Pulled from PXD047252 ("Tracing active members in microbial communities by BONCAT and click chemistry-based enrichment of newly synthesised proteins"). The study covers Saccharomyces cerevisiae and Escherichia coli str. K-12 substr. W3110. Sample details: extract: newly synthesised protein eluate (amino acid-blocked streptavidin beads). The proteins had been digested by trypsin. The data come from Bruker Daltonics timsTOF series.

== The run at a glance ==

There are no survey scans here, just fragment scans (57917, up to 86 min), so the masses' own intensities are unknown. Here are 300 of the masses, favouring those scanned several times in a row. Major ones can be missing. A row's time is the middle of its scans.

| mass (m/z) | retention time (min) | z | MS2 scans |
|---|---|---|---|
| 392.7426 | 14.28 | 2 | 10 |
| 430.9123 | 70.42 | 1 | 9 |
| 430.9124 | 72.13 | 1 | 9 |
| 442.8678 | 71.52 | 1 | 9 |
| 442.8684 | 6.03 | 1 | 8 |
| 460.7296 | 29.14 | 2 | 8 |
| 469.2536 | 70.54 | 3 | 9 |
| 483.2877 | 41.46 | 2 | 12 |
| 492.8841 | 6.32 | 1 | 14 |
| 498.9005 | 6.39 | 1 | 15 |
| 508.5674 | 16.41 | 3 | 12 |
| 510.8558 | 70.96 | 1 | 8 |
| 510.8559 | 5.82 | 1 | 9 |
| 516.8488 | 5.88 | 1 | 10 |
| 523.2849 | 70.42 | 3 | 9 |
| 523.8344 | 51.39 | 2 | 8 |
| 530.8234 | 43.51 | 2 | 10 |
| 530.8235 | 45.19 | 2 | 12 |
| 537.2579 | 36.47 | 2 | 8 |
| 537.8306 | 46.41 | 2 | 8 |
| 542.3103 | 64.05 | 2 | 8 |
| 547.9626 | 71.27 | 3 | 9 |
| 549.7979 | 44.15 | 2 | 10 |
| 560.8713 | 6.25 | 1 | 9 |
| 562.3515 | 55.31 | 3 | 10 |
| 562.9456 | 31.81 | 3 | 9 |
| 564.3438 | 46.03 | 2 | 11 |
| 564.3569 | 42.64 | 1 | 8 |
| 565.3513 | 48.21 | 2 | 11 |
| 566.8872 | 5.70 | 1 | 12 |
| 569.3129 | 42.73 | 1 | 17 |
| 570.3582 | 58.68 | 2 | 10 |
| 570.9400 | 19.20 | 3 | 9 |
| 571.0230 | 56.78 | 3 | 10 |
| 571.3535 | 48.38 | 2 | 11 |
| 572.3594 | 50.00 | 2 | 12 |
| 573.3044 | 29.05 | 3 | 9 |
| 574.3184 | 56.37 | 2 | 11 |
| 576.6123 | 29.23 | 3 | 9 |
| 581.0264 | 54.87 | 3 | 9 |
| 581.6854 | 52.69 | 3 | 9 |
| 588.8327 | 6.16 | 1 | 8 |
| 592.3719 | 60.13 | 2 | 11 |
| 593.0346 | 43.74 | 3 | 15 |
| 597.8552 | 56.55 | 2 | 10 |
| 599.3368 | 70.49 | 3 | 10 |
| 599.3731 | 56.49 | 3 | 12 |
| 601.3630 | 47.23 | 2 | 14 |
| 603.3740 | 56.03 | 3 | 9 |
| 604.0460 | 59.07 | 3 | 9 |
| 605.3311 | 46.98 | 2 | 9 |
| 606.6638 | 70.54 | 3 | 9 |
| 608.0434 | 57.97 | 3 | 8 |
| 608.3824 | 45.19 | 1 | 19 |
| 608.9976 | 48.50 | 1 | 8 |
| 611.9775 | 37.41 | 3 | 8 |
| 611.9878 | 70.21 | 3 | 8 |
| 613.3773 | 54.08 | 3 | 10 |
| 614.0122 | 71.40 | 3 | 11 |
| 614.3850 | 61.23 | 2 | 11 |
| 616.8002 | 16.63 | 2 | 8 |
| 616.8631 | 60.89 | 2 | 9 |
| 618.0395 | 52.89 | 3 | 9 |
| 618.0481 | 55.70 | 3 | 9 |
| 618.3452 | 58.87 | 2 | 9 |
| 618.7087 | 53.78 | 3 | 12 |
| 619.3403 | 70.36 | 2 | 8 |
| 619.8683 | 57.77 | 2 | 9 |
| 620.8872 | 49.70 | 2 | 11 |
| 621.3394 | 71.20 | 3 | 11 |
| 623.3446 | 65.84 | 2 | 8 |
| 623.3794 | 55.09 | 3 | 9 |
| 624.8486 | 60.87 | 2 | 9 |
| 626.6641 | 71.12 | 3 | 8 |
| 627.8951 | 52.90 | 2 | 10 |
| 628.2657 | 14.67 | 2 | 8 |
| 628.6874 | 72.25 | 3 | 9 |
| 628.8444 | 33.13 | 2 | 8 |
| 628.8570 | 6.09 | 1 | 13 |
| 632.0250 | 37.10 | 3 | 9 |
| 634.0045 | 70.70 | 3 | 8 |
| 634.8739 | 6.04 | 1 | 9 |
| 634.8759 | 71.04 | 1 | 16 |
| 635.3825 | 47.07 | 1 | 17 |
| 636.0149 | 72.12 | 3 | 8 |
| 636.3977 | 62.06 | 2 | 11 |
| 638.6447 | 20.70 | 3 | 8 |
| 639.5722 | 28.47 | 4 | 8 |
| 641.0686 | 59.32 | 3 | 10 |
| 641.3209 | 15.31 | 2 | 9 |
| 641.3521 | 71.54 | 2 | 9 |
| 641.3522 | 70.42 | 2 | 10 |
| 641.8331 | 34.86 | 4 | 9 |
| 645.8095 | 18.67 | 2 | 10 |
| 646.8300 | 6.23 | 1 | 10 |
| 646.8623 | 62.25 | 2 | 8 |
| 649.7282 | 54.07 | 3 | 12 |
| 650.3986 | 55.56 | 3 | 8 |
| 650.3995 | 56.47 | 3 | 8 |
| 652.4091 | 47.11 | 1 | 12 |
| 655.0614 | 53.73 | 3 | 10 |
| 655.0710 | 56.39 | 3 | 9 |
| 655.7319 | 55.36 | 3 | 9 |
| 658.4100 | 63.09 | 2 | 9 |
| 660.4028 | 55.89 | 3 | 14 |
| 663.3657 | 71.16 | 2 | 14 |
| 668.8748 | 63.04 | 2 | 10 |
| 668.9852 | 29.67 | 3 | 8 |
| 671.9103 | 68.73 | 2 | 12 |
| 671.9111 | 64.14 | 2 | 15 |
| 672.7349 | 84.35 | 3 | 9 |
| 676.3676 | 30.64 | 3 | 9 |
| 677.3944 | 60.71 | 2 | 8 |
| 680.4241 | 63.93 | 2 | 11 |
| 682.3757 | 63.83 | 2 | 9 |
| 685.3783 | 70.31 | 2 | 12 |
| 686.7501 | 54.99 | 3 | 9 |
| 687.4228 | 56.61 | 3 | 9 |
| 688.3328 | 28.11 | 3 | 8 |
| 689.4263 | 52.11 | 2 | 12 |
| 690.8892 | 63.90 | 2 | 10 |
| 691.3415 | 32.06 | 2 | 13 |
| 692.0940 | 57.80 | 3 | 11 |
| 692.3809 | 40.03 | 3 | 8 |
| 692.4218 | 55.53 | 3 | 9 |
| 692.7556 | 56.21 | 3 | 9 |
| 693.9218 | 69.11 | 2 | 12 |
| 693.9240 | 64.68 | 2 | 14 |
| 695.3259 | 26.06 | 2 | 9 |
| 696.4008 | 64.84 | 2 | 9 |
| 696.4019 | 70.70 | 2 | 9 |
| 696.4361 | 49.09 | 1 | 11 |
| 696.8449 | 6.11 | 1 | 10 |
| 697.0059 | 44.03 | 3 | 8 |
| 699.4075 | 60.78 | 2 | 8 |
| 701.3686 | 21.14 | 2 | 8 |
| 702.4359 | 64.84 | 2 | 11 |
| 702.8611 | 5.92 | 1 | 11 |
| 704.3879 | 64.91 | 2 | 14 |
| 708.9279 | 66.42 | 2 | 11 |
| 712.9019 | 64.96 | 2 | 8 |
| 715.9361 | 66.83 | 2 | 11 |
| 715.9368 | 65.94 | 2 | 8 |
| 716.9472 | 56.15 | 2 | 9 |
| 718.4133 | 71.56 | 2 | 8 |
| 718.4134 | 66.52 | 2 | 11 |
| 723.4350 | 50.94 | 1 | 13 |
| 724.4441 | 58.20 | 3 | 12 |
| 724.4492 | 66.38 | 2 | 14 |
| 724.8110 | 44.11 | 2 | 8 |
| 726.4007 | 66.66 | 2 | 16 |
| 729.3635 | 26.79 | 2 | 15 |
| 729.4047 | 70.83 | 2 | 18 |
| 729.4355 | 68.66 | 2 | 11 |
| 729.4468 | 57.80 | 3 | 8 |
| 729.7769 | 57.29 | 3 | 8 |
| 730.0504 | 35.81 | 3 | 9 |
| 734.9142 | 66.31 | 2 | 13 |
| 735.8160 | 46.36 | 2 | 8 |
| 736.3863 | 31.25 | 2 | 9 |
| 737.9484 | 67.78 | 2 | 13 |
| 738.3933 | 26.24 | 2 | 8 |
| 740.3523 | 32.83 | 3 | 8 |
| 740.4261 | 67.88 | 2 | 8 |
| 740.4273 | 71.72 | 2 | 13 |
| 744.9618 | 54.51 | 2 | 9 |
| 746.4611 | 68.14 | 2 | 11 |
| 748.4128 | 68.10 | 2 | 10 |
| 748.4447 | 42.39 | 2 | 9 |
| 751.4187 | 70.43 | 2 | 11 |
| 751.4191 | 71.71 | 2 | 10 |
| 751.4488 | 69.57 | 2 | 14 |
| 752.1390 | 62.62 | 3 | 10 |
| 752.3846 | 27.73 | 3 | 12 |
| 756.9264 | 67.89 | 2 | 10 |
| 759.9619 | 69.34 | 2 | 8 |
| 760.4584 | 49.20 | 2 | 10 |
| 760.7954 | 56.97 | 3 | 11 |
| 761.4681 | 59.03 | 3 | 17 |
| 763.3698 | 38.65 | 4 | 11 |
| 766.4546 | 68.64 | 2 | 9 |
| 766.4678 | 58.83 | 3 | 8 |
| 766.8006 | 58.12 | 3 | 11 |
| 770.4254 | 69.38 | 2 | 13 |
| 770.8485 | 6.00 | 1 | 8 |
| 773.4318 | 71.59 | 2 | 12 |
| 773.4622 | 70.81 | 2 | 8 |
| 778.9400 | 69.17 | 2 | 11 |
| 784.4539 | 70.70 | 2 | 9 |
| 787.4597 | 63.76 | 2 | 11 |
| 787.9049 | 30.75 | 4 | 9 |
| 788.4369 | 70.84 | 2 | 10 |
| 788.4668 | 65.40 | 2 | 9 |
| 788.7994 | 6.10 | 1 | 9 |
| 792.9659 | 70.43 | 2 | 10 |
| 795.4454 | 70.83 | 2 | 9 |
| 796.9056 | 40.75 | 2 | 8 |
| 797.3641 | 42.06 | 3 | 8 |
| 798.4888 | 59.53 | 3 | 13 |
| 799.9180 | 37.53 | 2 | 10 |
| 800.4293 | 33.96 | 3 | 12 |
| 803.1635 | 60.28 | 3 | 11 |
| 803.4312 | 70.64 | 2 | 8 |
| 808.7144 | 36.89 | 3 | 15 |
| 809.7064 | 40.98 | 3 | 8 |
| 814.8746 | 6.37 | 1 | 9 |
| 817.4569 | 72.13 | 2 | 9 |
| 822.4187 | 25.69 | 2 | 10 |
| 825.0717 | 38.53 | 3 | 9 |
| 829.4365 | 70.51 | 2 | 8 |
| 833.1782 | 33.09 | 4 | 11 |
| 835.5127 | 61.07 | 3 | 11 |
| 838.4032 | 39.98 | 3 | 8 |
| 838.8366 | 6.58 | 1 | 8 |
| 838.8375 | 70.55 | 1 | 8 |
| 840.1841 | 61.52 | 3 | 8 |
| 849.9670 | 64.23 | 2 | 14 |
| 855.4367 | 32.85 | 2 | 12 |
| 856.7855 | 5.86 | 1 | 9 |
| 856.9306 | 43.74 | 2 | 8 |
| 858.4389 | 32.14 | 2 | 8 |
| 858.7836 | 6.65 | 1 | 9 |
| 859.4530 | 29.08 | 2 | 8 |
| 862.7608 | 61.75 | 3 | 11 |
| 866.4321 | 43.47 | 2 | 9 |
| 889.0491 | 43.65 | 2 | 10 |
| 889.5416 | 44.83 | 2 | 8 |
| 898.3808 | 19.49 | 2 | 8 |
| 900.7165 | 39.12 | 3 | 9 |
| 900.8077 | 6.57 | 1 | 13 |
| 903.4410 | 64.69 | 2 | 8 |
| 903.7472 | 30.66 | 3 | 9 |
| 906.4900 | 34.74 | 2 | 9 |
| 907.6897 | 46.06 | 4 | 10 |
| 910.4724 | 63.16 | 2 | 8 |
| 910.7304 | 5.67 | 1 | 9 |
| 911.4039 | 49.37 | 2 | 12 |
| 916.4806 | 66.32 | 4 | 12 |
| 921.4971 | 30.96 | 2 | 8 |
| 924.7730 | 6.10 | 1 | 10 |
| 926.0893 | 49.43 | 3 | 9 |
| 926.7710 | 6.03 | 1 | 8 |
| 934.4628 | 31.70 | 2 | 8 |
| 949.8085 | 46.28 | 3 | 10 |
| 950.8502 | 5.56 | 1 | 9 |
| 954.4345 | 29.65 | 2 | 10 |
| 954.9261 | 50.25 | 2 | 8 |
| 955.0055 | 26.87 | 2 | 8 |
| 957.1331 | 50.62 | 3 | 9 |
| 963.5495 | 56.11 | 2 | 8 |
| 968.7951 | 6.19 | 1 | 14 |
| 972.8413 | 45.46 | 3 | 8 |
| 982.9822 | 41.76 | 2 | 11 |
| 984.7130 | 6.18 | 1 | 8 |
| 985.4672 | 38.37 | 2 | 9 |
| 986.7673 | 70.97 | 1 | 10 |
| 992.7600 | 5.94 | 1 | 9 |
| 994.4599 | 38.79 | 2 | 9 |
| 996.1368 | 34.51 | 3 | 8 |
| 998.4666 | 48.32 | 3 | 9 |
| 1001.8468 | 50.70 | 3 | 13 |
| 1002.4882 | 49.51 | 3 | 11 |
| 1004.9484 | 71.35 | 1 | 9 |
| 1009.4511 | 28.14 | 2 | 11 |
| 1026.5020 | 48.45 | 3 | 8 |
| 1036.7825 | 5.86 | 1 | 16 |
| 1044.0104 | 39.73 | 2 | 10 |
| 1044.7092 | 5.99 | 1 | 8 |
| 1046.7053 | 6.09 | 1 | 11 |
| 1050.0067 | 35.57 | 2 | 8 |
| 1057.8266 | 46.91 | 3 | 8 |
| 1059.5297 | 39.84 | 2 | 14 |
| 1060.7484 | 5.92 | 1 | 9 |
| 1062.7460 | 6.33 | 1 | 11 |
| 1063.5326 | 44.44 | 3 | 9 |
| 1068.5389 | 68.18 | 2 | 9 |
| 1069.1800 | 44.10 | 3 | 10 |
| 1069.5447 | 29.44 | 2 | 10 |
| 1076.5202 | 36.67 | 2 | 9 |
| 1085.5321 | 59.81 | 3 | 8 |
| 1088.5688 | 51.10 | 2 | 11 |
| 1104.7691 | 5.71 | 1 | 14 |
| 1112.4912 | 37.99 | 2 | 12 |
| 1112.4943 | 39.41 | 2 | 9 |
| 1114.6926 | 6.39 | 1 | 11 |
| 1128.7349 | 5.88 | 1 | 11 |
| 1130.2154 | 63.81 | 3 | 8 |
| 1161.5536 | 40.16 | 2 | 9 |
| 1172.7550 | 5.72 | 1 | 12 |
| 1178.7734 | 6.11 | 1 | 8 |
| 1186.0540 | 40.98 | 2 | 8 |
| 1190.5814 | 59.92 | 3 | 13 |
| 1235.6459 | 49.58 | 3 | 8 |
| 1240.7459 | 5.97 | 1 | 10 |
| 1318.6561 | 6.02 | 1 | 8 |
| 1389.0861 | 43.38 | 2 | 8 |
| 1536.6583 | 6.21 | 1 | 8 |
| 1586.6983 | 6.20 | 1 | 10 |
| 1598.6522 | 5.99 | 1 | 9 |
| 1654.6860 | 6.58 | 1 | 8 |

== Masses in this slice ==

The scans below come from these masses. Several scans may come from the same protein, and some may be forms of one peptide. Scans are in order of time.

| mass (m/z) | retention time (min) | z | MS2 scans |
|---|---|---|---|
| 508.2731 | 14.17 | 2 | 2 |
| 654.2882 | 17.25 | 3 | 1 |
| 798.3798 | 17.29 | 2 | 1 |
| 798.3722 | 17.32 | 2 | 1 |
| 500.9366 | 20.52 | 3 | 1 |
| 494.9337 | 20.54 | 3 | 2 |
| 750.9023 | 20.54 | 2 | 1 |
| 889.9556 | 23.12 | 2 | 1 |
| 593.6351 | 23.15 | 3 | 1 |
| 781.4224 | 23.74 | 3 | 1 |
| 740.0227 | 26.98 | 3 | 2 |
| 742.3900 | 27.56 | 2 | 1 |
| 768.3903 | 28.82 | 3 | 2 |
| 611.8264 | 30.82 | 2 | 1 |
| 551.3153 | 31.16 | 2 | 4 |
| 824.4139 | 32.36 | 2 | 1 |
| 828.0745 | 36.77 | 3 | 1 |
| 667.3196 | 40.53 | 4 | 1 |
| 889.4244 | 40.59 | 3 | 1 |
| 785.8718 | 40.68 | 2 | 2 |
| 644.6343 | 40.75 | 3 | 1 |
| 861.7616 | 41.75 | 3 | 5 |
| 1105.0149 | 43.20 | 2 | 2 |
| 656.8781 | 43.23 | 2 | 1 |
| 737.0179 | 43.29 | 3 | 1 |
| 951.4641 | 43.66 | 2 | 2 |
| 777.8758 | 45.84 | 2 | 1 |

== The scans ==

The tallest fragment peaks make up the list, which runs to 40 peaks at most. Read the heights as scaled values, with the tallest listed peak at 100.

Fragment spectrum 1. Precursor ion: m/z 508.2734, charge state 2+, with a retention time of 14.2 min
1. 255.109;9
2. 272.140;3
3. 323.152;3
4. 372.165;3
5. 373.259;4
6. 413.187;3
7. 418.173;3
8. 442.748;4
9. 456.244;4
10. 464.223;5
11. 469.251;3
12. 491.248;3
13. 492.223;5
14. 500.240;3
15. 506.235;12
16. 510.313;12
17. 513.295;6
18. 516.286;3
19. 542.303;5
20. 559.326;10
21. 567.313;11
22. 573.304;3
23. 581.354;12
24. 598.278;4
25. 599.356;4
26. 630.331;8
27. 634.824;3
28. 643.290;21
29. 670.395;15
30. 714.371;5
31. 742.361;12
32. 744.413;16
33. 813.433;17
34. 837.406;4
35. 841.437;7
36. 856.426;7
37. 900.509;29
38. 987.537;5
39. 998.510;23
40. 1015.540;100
Matched peaks:
* 1015.540 = precursor
* 900.509 = y7
* 643.290 = b5
* 813.433 = a7
* 744.413 = y6
* 510.313 = y4
* 506.235 = b4
* 742.361 = b6
* 581.354 = y5
* 255.109 = b2-NH3
* 841.437 = b7
* 714.371 = a6
* 373.259 = y3
* 272.140 = b2
* 418.173 = b3-NH3
* 372.165 = int. YAH
Top candidate: DRYAHVVR
Conf.: 99%
From: Histidine biosynthesis bifunctional protein HisB (hisB, P06987)

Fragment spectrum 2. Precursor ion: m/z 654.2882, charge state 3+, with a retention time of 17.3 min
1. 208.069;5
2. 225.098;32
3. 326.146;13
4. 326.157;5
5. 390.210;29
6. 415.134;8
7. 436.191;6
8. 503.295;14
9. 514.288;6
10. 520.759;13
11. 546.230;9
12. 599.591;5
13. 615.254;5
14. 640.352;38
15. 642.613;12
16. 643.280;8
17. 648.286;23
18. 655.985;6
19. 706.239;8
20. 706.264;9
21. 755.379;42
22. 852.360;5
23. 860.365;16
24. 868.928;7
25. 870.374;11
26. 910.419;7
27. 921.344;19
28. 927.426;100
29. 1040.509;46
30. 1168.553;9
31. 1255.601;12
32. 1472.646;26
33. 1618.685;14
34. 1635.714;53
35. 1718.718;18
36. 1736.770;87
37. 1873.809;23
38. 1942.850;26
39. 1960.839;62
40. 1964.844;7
Matched peaks:
* 927.426 = y8
* 1736.770 = y15
* 1635.714 = y14
* 1040.509 = y9
* 755.379 = y6
* 640.352 = y5
* 225.098 = b2
* 390.210 = y3
* 1472.646 = y13
* 1873.809 = y16
* 648.286 = precursor-H2O+++
* 921.344 = b8
* 860.365 = y15-NH3++
* 503.295 = y4
* 1618.685 = y14-NH3
* 326.146 = b3
* 520.759 = y9++
* 1255.601 = y11
* 706.264 = b6
* 546.230 = b5
Top candidate: SHTYGC[Carbamidomethyl]SQLGDDHINTR
Conf.: 99%
From: Altronate dehydratase (uxaA, P42604)

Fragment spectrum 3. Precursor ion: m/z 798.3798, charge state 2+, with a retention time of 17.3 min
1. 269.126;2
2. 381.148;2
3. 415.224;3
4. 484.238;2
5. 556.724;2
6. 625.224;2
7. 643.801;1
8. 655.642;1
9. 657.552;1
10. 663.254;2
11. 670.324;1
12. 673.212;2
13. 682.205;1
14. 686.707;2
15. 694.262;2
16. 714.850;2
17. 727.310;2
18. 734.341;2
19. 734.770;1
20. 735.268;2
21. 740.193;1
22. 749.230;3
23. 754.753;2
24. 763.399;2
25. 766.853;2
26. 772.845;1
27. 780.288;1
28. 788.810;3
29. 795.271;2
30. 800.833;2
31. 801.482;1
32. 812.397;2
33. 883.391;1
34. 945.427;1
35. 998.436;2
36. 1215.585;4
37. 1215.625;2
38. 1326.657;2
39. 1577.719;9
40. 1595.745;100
Matched peaks: no assignments
Top candidate: no reliable match

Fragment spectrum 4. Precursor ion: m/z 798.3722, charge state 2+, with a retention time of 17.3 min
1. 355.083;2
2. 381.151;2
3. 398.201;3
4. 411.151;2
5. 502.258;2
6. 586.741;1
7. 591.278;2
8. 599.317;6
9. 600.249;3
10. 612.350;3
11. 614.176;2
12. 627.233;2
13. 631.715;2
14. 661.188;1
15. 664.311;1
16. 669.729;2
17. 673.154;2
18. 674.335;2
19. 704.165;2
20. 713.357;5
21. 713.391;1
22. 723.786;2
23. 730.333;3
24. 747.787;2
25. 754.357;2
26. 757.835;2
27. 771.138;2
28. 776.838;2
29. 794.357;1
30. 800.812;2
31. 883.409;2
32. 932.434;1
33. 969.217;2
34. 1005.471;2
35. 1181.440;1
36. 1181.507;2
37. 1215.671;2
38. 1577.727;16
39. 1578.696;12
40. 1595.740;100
Matched peaks:
* 1595.740 = precursor
* 599.317 = y6
* 713.357 = y7
* 398.201 = y4-NH3
* 502.258 = y5
* 381.151 = b3
* 591.278 = b5
* 1005.471 = y9
* 1181.507 = b10
* 883.409 = b7
* 754.357 = b6
Top candidate: HDQPIYENPSPGNK
Conf.: 90%
From: Altronate dehydratase (uxaA, P42604)

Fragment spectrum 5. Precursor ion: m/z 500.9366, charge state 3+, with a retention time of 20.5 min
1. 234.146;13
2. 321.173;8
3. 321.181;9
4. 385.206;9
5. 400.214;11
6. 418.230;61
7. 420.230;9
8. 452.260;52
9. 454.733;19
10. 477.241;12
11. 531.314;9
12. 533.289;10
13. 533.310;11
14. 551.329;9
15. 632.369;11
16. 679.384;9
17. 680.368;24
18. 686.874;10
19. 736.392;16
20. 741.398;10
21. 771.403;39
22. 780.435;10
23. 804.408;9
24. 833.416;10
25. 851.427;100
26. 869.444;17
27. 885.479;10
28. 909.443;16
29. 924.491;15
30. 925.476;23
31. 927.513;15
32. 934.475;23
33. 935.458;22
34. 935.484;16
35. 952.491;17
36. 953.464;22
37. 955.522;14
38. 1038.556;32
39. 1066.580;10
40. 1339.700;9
Matched peaks:
* 851.427 = b8-H2O
* 418.230 = y4
* 452.260 = b4-NH3
* 680.368 = b6-NH3
* 953.464 = b9-NH3
* 952.491 = b9-H2O
* 869.444 = b8
* 234.146 = y2
* 477.241 = b9-NH3++
* 400.214 = y4-H2O
* 632.369 = y6
* 533.289 = b10-H2O++
* 686.874 = y13++
* 385.206 = int. LPSS
* 551.329 = b5-NH3
* 679.384 = b6-H2O
* 531.314 = y5
* 804.408 = y8
* 321.173 = y3
Top candidate: QAIRVEGDTLPSSK
Conf.: 99%
From: Histidine biosynthesis bifunctional protein HisB (hisB, P06987)

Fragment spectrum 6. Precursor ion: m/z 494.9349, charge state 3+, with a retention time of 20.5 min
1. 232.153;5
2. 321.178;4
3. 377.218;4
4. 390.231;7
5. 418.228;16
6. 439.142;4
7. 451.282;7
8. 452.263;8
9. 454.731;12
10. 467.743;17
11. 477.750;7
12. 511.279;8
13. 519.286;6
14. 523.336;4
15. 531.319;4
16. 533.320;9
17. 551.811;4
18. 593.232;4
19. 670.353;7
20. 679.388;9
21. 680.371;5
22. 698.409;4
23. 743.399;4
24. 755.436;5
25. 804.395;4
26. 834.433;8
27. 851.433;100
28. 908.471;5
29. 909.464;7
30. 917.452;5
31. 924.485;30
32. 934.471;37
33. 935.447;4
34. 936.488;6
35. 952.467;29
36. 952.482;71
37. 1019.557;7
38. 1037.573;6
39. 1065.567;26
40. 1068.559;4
Matched peaks:
* 851.433 = b8
* 952.482 = b9
* 934.471 = b9-H2O
* 924.485 = a9
* 1065.567 = b10
* 467.743 = b9-H2O++
* 418.228 = y4
* 679.388 = b6-H2O
* 452.263 = b4-NH3
* 451.282 = b4-H2O
* 1037.573 = a10
* 680.371 = b6-NH3
* 935.447 = b9-NH3
* 321.178 = y3
* 531.319 = y5
Top candidate: QAIRVEGD[Dehydrated]TLPSSK
Conf.: 20%
Other contenders: QAIRVE[Dehydrated]GDTLPSSK (confidence 10%); QAIRVEGDT[Dehydrated]LPSSK (confidence 5%)
Localization is not certain.
From: Histidine biosynthesis bifunctional protein HisB (hisB, P06987), if the peptide is right

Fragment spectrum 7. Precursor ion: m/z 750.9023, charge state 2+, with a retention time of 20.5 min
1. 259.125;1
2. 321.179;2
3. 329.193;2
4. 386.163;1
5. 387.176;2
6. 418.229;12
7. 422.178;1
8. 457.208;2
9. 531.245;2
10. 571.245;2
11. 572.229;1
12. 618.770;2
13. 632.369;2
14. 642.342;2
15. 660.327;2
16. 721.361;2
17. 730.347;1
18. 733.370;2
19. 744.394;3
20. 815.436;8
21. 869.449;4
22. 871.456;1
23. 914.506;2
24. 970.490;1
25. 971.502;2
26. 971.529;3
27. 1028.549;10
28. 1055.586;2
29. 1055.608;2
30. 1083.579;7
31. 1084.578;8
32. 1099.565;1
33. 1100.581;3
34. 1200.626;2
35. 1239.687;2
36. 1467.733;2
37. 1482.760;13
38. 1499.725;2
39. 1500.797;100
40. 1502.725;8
Same neutral mass as scan 5, in a different charge state and at about the same time. Shared peaks include that scan's b8, y3, y4 and y6.
Matched peaks:
* 1500.797 = precursor
* 418.229 = y4
* 1084.578 = b10 M+1
* 1083.579 = b10
* 869.449 = b8
* 321.179 = y3
* 642.342 = y12-H2O++
* 1055.586 = a10
* 632.369 = y6
* 970.490 = b9
Top candidate: QAIRVEGDTLPSSK
Conf.: 90%
From: Histidine biosynthesis bifunctional protein HisB (hisB, P06987)

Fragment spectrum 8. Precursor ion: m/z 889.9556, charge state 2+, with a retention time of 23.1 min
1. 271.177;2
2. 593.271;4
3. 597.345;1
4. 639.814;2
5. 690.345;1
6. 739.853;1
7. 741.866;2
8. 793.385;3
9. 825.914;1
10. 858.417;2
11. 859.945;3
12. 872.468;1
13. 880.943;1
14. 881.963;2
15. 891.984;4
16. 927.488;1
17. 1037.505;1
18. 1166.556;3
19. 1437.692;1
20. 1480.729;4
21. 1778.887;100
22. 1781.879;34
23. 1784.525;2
Matched peaks:
* 1778.887 = precursor
* 1480.729 = y13
* 593.271 = y5
* 793.385 = y7
* 858.417 = b9
* 639.814 = y11++
* 690.345 = y12++
* 880.943 = precursor-H2O++
* 825.914 = y15++
Top candidate: AGGITTLEDKSLGC[Carbamidomethyl]TQK
Conf.: 90%
From: Altronate dehydratase (uxaA, P42604)

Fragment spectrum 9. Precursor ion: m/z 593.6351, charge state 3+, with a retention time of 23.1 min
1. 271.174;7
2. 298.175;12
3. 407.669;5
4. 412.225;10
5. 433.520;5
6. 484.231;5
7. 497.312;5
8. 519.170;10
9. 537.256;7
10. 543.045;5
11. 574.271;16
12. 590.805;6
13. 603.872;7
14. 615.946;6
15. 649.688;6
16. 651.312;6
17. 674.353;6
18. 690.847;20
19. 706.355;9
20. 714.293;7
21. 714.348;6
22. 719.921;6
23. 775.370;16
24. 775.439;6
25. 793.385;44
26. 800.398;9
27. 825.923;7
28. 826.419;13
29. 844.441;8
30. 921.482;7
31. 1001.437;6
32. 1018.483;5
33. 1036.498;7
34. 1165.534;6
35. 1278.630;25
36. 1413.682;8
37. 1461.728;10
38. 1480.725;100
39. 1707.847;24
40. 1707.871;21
The same neutral mass as scan 8, in a different charge state and at about the same time. The peaks in common include scan 8's y7, y13 and y15++.
Matched peaks:
* 1480.725 = y13
* 793.385 = y7
* 1278.630 = y11
* 1707.847 = y16
* 775.370 = y7-H2O
* 574.271 = y10-H2O++
* 706.355 = y6
* 921.482 = y8
* 1036.498 = y9
* 825.923 = y15++
* 1165.534 = y10
* 1018.483 = y9-H2O
Top candidate: AGGITTLEDKSLGC[Carbamidomethyl]TQK
Conf.: 99%
From: Altronate dehydratase (uxaA, P42604)

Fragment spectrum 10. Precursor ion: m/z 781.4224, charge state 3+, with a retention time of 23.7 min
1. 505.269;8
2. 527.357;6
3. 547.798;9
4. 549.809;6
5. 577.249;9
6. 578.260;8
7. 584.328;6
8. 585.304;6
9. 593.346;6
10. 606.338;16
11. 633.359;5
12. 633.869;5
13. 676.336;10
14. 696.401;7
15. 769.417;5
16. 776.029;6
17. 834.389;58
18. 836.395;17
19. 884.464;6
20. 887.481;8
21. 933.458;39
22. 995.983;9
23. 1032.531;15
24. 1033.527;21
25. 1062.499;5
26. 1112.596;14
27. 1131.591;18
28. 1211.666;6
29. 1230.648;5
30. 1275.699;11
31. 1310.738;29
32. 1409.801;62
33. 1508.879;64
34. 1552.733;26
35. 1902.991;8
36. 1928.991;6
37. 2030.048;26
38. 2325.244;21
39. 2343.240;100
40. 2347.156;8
Matched peaks:
* 1508.879 = b15
* 1409.801 = b14
* 834.389 = y8
* 933.458 = y9
* 1310.738 = b13
* 2030.048 = y20
* 1131.591 = y11
* 606.338 = b12++
* 1032.531 = y10
* 1112.596 = b11
* 577.249 = y5
* 547.798 = b11-H2O++
* 696.401 = b14-H2O++
* 1211.666 = b12
* 769.417 = b8
* 1230.648 = y12
Top candidate: ALKQEGAANKTVVVVGTVTDDAR
Conf.: 90%
From: Large ribosomal subunit protein eL18B (RPL18B, P0CX50, Saccharomyces cerevisiae)

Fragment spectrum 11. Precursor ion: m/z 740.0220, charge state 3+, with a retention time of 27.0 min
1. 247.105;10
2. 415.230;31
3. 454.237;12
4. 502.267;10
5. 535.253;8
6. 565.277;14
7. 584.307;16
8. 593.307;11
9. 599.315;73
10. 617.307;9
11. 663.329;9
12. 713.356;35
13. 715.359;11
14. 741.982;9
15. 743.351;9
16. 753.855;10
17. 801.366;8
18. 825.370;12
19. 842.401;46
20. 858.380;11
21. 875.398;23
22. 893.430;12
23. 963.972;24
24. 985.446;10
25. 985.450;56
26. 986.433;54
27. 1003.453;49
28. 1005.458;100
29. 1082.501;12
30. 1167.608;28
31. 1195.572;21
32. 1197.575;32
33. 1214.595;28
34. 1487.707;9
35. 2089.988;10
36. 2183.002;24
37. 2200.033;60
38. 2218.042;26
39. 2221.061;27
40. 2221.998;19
Relative to scan 4, the neutral mass is about 622.31 Da heavier. Recurring here: scan 4's y5, y6, y7 and y9. Shifted by that mass: scan 4's b3 to 1003.453 (b8 here).
Matched peaks:
* 1005.458 = y9
* 599.315 = y6
* 985.450 = b8-H2O
* 986.433 = b8-NH3
* 1003.453 = b8
* 842.401 = y8
* 713.356 = y7
* 1197.575 = y11-H2O
* 415.230 = y4
* 2218.042 = precursor
* 963.972 = y17++
* 875.398 = b7
* 1195.572 = b10-H2O
* 1082.501 = b9-H2O
* 893.430 = b15-H2O++
* 825.370 = y8-NH3
* 858.380 = b7-NH3
* 2089.988 = y18
* 502.267 = y5
* 663.329 = y12-H2O++
* 1487.707 = b12-H2O
* 743.351 = b6-NH3
* 535.253 = b4-NH3
* 801.366 = b13-H2O++
Top candidate: QYFIAHDQPIYENPSPGNK
Conf.: 99%
From: Altronate dehydratase (uxaA, P42604)

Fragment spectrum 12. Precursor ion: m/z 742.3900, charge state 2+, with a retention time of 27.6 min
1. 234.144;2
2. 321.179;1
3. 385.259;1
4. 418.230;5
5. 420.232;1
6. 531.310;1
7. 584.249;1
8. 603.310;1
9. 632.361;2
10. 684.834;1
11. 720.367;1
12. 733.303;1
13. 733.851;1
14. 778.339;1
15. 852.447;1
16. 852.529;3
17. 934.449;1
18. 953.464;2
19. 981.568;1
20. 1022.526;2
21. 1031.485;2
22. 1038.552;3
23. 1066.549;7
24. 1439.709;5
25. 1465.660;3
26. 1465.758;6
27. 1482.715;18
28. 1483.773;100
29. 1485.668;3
Relative to scan 5, the neutral mass is about 17.02 Da lighter. Shared peaks include scan 5's y2, y3, y4, y5 and y6.
Matched peaks:
* 1483.773 = precursor
* 1066.549 = b10
* 418.230 = y4
* 1038.552 = a10
* 953.464 = b9
* 632.361 = y6
* 234.144 = y2
* 720.367 = b7-NH3
* 321.179 = y3
* 531.310 = y5
Top candidate: [Gln->pyro-Glu]-QAIRVEGDTLPSSK
Conf.: 90%
From: Histidine biosynthesis bifunctional protein HisB (hisB, P06987)

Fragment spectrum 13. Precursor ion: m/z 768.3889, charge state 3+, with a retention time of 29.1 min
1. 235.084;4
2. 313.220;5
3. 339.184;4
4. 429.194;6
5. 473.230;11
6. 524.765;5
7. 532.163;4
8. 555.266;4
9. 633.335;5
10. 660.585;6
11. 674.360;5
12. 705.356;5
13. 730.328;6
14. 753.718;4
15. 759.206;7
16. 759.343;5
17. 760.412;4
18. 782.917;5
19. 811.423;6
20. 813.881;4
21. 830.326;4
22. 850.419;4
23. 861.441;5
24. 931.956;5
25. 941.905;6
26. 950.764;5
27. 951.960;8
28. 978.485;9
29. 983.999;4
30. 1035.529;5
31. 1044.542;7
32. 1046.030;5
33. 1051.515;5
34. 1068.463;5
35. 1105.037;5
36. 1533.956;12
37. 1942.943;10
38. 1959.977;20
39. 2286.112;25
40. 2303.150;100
Matched peaks:
* 2303.150 = precursor
* 1959.977 = y17
* 473.230 = b4
* 1942.943 = y17-NH3
* 978.485 = b16++
* 1044.542 = y18++
* 861.441 = y8
* 633.335 = y6
* 1035.529 = b18++
Top candidate: NTKETQIDVQVWLDREGGSK
Conf.: 90%
From: Histidine biosynthesis bifunctional protein HisB (hisB, P06987)

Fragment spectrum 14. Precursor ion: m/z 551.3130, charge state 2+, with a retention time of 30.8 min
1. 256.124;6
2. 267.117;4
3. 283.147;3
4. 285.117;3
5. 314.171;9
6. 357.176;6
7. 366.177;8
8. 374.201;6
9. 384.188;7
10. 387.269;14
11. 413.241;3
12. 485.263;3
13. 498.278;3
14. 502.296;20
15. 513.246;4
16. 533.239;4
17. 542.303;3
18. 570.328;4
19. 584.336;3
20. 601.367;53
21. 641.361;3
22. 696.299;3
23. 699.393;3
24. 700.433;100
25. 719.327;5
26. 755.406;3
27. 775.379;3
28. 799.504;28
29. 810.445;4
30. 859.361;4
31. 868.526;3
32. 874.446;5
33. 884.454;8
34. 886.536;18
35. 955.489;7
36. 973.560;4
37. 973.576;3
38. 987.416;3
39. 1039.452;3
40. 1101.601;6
Matched peaks:
* 700.433 = y6
* 601.367 = y5
* 799.504 = y7
* 502.296 = y4
* 886.536 = y8
* 387.269 = y3
* 314.171 = int. VVD
* 384.188 = b5-H2O
* 973.576 = y9
* 485.263 = y4-NH3
* 584.336 = y5-NH3
* 542.303 = precursor-H2O++
* 868.526 = y8-H2O
* 413.241 = int. VVVD
* 285.117 = b4-H2O
Top candidate: AGSSVVVDVLR
Conf.: 99%
From: Altronate dehydratase (uxaA, P42604)
Probable co-eluting peptide: FAENAYFIK [z=2] - b5 533.239, y4 570.328, b6 696.299, y6 755.406, y7 884.454, y8 955.489

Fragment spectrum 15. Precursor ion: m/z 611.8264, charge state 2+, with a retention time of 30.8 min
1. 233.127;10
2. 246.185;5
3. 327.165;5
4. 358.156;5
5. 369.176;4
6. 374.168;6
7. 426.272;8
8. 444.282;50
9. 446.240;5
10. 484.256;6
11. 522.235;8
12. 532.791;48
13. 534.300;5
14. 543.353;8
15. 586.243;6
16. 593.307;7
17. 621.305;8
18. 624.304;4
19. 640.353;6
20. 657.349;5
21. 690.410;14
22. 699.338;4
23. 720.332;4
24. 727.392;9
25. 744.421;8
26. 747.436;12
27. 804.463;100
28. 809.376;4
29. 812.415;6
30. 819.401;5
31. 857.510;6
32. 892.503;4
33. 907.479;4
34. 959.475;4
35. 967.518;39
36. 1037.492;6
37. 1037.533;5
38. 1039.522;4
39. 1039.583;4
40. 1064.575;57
Matched peaks:
* 804.463 = y8
* 1064.575 = y10
* 444.282 = y4
* 532.791 = y10++
* 967.518 = y9
* 690.410 = y6
* 747.436 = y7
* 543.353 = y5
* 621.305 = int. PYGGFV
* 522.235 = int. PYGGF
* 426.272 = y4-H2O
* 246.185 = y2
* 959.475 = b10-H2O
Top candidate: GTPYGGFVPTVK
Conf.: 99%
From: Altronate dehydratase (uxaA, P42604)

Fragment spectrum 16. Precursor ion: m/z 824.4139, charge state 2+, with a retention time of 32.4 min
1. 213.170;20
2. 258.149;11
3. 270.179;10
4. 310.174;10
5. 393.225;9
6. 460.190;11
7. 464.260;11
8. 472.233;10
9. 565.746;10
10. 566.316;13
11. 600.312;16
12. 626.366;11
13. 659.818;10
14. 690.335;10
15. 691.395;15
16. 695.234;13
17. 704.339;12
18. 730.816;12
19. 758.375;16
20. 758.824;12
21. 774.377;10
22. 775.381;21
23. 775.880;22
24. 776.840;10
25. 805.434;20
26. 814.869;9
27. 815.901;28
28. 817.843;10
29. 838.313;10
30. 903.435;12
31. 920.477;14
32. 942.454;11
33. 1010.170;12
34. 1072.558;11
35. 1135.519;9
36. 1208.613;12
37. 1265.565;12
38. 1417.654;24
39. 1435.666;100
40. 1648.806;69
Matched peaks:
* 1435.666 = y13
* 815.901 = precursor-NH3++
* 1417.654 = y13-H2O
* 805.434 = y7
* 600.312 = b6
* 691.395 = y6
* 1265.565 = y11
* 464.260 = y4
* 270.179 = b3
* 393.225 = y3
Top candidate: VIGLGC[Carbamidomethyl]ENNQVAAFR
Conf.: 99%
From: Altronate dehydratase (uxaA, P42604)

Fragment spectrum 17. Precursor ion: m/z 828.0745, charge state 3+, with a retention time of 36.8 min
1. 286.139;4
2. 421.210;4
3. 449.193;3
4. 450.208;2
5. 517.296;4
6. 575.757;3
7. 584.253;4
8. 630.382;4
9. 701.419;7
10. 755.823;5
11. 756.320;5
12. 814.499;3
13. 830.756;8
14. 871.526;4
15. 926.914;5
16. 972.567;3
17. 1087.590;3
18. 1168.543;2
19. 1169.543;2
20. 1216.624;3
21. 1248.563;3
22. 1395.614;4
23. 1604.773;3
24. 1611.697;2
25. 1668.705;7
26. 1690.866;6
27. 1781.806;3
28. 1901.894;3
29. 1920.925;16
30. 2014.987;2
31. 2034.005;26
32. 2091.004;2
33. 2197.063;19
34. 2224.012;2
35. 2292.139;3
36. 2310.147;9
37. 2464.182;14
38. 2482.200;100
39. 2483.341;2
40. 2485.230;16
Matched peaks:
* 2482.200 = precursor
* 2034.005 = y19
* 2197.063 = y20
* 1920.925 = y18
* 2310.147 = y21
* 1668.705 = b15
* 701.419 = y7
* 1690.866 = y16
* 756.320 = b13++ M+1
* 755.823 = b13++
* 926.914 = b17++
* 584.253 = b10++
* 1395.614 = b12
* 517.296 = y5
* 286.139 = b3
* 630.382 = y6
* 871.526 = y9
* 972.567 = y10
* 1781.806 = b16
* 814.499 = y8
* 2292.139 = y21-H2O
* 1216.624 = y12
* 1248.563 = b11-H2O
* 1087.590 = y11
* 1611.697 = b14
* 1168.543 = b22++
Top candidate: GDLYIDDHHTVEDTGLALGEALK
Conf.: 99%
From: Histidine biosynthesis bifunctional protein HisB (hisB, P06987)

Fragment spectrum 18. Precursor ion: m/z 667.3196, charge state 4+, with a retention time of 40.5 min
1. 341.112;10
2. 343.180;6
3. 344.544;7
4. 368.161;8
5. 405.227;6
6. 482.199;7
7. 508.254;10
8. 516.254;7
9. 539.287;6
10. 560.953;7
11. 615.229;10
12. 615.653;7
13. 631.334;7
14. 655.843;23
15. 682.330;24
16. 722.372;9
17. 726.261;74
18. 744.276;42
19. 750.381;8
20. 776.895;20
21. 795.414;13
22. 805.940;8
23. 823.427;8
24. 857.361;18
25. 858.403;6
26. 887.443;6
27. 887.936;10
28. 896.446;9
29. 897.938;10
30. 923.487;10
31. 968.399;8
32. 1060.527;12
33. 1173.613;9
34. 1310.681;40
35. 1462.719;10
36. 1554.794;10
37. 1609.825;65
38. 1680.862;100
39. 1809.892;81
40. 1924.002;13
Matched peaks:
* 1680.862 = y14
* 1809.892 = y15
* 726.261 = b6-H2O
* 1609.825 = y13
* 744.276 = b6
* 1310.681 = y10
* 682.330 = y5
* 655.843 = y10++
* 776.895 = y12++
* 857.361 = b7
* 795.414 = y6
* 1060.527 = y8
* 923.487 = y7
* 615.229 = b5
* 896.446 = y15-H2O++
* 1173.613 = y9
* 968.399 = b8-H2O
* 368.161 = b3-NH3
* 482.199 = b4-H2O
* 560.953 = y14+++
* 405.227 = y3
Top candidate: QQQDDEIEAGIEHLHQLYNVMR
Conf.: 99%
From: Altronate dehydratase (uxaA, P42604)

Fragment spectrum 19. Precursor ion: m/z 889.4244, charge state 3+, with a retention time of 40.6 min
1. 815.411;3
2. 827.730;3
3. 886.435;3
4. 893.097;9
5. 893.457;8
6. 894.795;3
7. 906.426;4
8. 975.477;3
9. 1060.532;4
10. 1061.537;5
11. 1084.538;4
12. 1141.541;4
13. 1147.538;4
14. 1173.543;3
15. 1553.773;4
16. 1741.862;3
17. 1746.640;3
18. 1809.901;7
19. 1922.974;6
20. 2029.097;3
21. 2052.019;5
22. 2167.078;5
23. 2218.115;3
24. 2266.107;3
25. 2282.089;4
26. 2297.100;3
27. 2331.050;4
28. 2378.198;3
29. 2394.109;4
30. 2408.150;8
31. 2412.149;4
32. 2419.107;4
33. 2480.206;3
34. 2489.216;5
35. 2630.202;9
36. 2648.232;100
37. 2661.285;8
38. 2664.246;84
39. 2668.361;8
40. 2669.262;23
Matched peaks:
* 1809.901 = y15
* 1922.974 = y16
* 2167.078 = y18
* 2052.019 = y17
* 1061.537 = y8 M+1
* 1060.532 = y8
* 2282.089 = y19
* 1141.541 = y19++
Top candidate: QQQDDEIEAGIEHLHQLYNVMR
Conf.: 80%
From: Altronate dehydratase (uxaA, P42604), if the peptide is right

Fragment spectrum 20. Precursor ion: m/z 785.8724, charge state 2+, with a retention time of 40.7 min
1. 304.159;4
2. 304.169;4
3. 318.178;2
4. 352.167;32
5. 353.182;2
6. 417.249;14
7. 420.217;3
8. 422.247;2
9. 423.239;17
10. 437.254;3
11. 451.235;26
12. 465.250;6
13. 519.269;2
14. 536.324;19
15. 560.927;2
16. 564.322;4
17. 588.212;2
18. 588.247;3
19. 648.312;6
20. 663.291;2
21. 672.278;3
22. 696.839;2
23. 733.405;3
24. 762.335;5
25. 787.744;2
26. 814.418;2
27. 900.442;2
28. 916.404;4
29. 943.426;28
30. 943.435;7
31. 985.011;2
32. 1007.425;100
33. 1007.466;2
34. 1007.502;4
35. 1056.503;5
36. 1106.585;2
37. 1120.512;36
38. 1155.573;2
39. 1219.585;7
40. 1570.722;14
Matched peaks:
* 1007.425 = y8
* 1120.512 = y9
* 352.167 = b3
* 451.235 = b4
* 536.324 = a5
* 423.239 = a4
* 417.249 = int. GFVL
* 943.435 = y8-CH4SO
* 1219.585 = y10
* 648.312 = y5
* 564.322 = b5
* 519.269 = y4
Top candidate: FGFVLPM[Oxidation]DEC[Carbamidomethyl]LAR
Conf.: 90%
From: Histidine biosynthesis bifunctional protein HisB (hisB, P06987)

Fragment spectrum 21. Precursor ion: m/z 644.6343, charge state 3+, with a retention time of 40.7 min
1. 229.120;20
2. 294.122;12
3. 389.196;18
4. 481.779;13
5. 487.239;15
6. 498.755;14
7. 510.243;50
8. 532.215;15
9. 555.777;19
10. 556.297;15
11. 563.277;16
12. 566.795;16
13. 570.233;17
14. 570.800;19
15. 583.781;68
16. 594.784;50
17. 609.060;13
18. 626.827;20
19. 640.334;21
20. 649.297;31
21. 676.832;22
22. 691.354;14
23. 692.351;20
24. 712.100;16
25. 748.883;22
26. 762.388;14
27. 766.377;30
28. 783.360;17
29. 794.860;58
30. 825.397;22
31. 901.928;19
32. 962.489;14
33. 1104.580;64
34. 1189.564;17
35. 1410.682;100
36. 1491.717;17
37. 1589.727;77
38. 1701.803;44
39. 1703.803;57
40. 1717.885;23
Matched peaks:
* 794.860 = y13++
* 594.784 = y9++
* 1701.803 = y14
* 901.928 = y15++
* 1491.717 = b13-H2O
* 570.233 = y4
Top candidate: ETLGDIDPERVHFMIC[Carbamidomethyl]
Conf.: 90%
From: Altronate dehydratase (uxaA, P42604)

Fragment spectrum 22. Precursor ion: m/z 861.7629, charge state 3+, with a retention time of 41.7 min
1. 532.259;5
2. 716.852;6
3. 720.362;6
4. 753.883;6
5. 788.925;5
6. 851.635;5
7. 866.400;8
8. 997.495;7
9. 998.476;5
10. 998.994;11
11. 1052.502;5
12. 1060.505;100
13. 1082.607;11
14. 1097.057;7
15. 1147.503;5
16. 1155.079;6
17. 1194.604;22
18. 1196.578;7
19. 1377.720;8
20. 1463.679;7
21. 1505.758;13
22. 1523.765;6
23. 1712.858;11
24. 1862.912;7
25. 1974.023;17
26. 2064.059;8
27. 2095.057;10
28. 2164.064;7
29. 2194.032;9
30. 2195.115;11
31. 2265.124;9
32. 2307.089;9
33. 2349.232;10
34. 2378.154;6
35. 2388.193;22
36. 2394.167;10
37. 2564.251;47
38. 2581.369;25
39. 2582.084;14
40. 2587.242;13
Matched peaks:
* 1060.505 = y9
* 1194.604 = b10
* 1505.758 = b13-H2O
* 2307.089 = y20
* 866.400 = y7
* 1377.720 = b12-NH3
* 1196.578 = b21-NH3++
* 1523.765 = b13
* 753.883 = b13-NH3++
* 532.259 = b9-H2O++
Top candidate: YLFIDRDGTLISEPPSDFQVDR
Conf.: 60%
From: Histidine biosynthesis bifunctional protein HisB (hisB, P06987), if the peptide is right

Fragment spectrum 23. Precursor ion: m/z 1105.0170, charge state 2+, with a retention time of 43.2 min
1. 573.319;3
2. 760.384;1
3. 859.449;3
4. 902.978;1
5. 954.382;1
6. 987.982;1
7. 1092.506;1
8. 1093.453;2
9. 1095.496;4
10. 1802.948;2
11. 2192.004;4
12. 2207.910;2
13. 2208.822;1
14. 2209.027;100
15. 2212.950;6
Matched peaks:
* 2209.027 = precursor
* 573.319 = y5
* 859.449 = y8
* 1093.453 = b11
Top candidate: FGLEC[Carbamidomethyl]GGSDGLSGITANPMLGR
Conf.: 60%
From: Altronate dehydratase (uxaA, P42604), if the peptide is right

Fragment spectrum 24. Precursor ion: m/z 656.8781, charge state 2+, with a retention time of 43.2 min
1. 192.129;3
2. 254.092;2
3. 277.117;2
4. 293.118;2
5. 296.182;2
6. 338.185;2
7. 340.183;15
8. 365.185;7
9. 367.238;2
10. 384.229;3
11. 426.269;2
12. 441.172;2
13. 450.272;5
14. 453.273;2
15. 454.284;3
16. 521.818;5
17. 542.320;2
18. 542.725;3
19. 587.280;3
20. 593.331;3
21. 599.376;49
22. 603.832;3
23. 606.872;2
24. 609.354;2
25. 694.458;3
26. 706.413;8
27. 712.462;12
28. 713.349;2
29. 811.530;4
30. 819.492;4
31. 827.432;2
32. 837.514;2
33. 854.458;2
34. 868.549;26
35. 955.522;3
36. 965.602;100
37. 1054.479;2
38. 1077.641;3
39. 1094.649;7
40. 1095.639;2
Matched peaks:
* 965.602 = y9
* 599.376 = y5
* 868.549 = y8
* 712.462 = y6
* 1094.649 = y10
* 811.530 = y7
* 694.458 = y6-H2O
* 593.331 = int. PGVIPE
* 453.273 = int. IPEL
* 426.269 = y8-NH3++
* 277.117 = int. FE
Top candidate: AFEPGVIPELLK
Conf.: 99%
From: Histidine biosynthesis bifunctional protein HisB (hisB, P06987)

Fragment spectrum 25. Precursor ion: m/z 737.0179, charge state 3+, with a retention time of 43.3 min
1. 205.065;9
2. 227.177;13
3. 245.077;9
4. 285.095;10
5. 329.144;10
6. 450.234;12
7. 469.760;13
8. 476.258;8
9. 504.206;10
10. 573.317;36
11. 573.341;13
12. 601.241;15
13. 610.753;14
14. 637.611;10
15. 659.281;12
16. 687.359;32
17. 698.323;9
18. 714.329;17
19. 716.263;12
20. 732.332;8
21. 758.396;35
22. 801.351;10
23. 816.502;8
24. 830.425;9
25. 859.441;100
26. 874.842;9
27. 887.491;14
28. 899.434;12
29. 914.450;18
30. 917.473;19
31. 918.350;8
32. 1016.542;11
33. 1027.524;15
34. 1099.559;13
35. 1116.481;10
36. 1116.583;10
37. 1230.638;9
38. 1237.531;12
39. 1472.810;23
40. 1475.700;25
Matched peaks:
* 859.441 = y8
* 573.317 = y5
* 758.396 = y7
* 687.359 = y6
* 1099.559 = y11-NH3
* 1116.583 = y11
* 476.258 = y4
Top candidate: FGLEC[Carbamidomethyl]GGSDGLSGITANPMLGR
Conf.: 90%
From: Altronate dehydratase (uxaA, P42604)

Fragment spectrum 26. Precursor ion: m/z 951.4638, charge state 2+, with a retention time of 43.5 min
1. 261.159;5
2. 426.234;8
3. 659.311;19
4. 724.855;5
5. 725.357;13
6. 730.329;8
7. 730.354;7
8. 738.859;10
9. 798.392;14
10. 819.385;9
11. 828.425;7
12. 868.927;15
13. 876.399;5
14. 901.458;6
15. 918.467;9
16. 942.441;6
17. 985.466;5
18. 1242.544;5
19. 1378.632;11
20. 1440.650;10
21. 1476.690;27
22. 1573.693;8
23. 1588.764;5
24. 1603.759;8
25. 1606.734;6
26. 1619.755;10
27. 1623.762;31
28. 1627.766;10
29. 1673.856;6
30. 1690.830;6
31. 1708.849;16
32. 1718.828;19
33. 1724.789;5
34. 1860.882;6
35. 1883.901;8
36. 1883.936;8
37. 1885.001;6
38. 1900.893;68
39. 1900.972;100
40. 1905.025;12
Matched peaks:
* 1623.762 = b15
* 1476.690 = b14
* 1718.828 = b16-H2O
* 868.927 = b16++
* 798.392 = y7
* 738.859 = b14++
* 918.467 = b8
* 426.234 = y3
* 730.329 = b14-NH3++
* 1606.734 = b15-NH3
* 261.159 = b2
Top candidate: FLKETNNAEGTDGVFLF
Conf.: 85%
From: Altronate dehydratase (uxaA, P42604)

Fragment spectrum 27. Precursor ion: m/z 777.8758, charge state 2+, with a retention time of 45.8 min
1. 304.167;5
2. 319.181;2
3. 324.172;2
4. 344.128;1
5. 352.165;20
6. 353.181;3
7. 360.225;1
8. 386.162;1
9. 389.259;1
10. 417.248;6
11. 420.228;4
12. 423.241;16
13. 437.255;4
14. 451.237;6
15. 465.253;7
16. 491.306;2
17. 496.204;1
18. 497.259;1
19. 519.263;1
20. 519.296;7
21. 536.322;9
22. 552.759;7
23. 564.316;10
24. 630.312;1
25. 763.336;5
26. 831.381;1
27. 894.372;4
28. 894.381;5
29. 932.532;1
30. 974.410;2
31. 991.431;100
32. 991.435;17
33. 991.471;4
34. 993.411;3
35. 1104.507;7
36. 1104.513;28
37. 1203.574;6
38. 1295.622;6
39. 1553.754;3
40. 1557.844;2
Against scan 20, this peptide measures about 15.99 Da lighter. Recurring here: that scan's b3, b4, b5 and y4. Moved by the same mass: scan 20's y8 to 991.435, y9 to 1104.513, y10 to 1203.574.
Matched peaks:
* 1104.513 = y9
* 352.165 = b3
* 991.435 = y8
* 564.316 = b5
* 536.322 = a5
* 552.759 = y9++
* 451.237 = b4
* 417.248 = int. GFVL
* 1203.574 = y10
* 763.336 = y6
* 894.381 = y7
* 974.410 = y8-NH3
* 324.172 = a3
* 630.312 = y5-H2O
* 360.225 = int. FVL
* 344.128 = int. PMD
* 519.263 = y4
Top candidate: FGFVLPMDEC[Carbamidomethyl]LAR
Conf.: 99%
From: Histidine biosynthesis bifunctional protein HisB (hisB, P06987)

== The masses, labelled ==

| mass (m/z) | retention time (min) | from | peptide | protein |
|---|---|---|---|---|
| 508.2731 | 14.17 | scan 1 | DRYAHVVR | hisB |
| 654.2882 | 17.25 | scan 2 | SHTYGC[Carbamidomethyl]SQLGDDHINTR | uxaA |
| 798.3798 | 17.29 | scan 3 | unassigned | - |
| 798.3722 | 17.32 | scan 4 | HDQPIYENPSPGNK | uxaA |
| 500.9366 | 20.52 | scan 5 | QAIRVEGDTLPSSK | hisB |
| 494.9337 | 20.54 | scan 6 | QAIRVEGD[Dehydrated]TLPSSK (only a guess) | hisB, if the peptide is right |
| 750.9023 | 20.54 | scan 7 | QAIRVEGDTLPSSK | hisB |
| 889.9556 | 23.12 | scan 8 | AGGITTLEDKSLGC[Carbamidomethyl]TQK | uxaA |
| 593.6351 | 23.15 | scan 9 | AGGITTLEDKSLGC[Carbamidomethyl]TQK | uxaA |
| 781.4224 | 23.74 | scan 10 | ALKQEGAANKTVVVVGTVTDDAR | RPL18B |
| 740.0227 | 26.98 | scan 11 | QYFIAHDQPIYENPSPGNK | uxaA |
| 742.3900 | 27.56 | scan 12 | [Gln->pyro-Glu]-QAIRVEGDTLPSSK | hisB |
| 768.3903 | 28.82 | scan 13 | NTKETQIDVQVWLDREGGSK | hisB |
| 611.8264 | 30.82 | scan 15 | GTPYGGFVPTVK | uxaA |
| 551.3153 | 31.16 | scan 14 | AGSSVVVDVLR | uxaA |
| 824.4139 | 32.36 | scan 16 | VIGLGC[Carbamidomethyl]ENNQVAAFR | uxaA |
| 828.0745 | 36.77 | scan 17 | GDLYIDDHHTVEDTGLALGEALK | hisB |
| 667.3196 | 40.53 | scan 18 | QQQDDEIEAGIEHLHQLYNVMR | uxaA |
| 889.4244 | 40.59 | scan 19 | QQQDDEIEAGIEHLHQLYNVMR (uncertain) | uxaA, if the peptide is right |
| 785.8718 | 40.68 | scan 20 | FGFVLPM[Oxidation]DEC[Carbamidomethyl]LAR | hisB |
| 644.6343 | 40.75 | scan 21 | ETLGDIDPERVHFMIC[Carbamidomethyl] | uxaA |
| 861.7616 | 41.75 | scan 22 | YLFIDRDGTLISEPPSDFQVDR (uncertain) | hisB, if the peptide is right |
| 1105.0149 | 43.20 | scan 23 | FGLEC[Carbamidomethyl]GGSDGLSGITANPMLGR (uncertain) | uxaA, if the peptide is right |
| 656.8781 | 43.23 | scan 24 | AFEPGVIPELLK | hisB |
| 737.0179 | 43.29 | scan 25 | FGLEC[Carbamidomethyl]GGSDGLSGITANPMLGR | uxaA |
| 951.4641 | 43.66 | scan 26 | FLKETNNAEGTDGVFLF | uxaA |
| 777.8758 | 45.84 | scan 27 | FGFVLPMDEC[Carbamidomethyl]LAR | hisB |

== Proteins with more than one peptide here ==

- Scans 1, 5, 7, 12, 13, 17, 20, 24 and 27: 6 peptides of Histidine biosynthesis bifunctional protein HisB (hisB, P06987). These scans cover residues 31-42, 166-193, 222-244, 256-268 and 339-352 of its 355 residues. Scans 6 and 22 may belong here too.
- Scans 2, 4, 8, 9, 11, 14, 15, 16, 18, 21, 25 and 26: 11 peptides of Altronate dehydratase (uxaA, P42604). These scans cover residues 144-177, 194-246, 260-281, 330-376 and 417-428 of its 495 residues. Scans 19 and 23 may belong here too.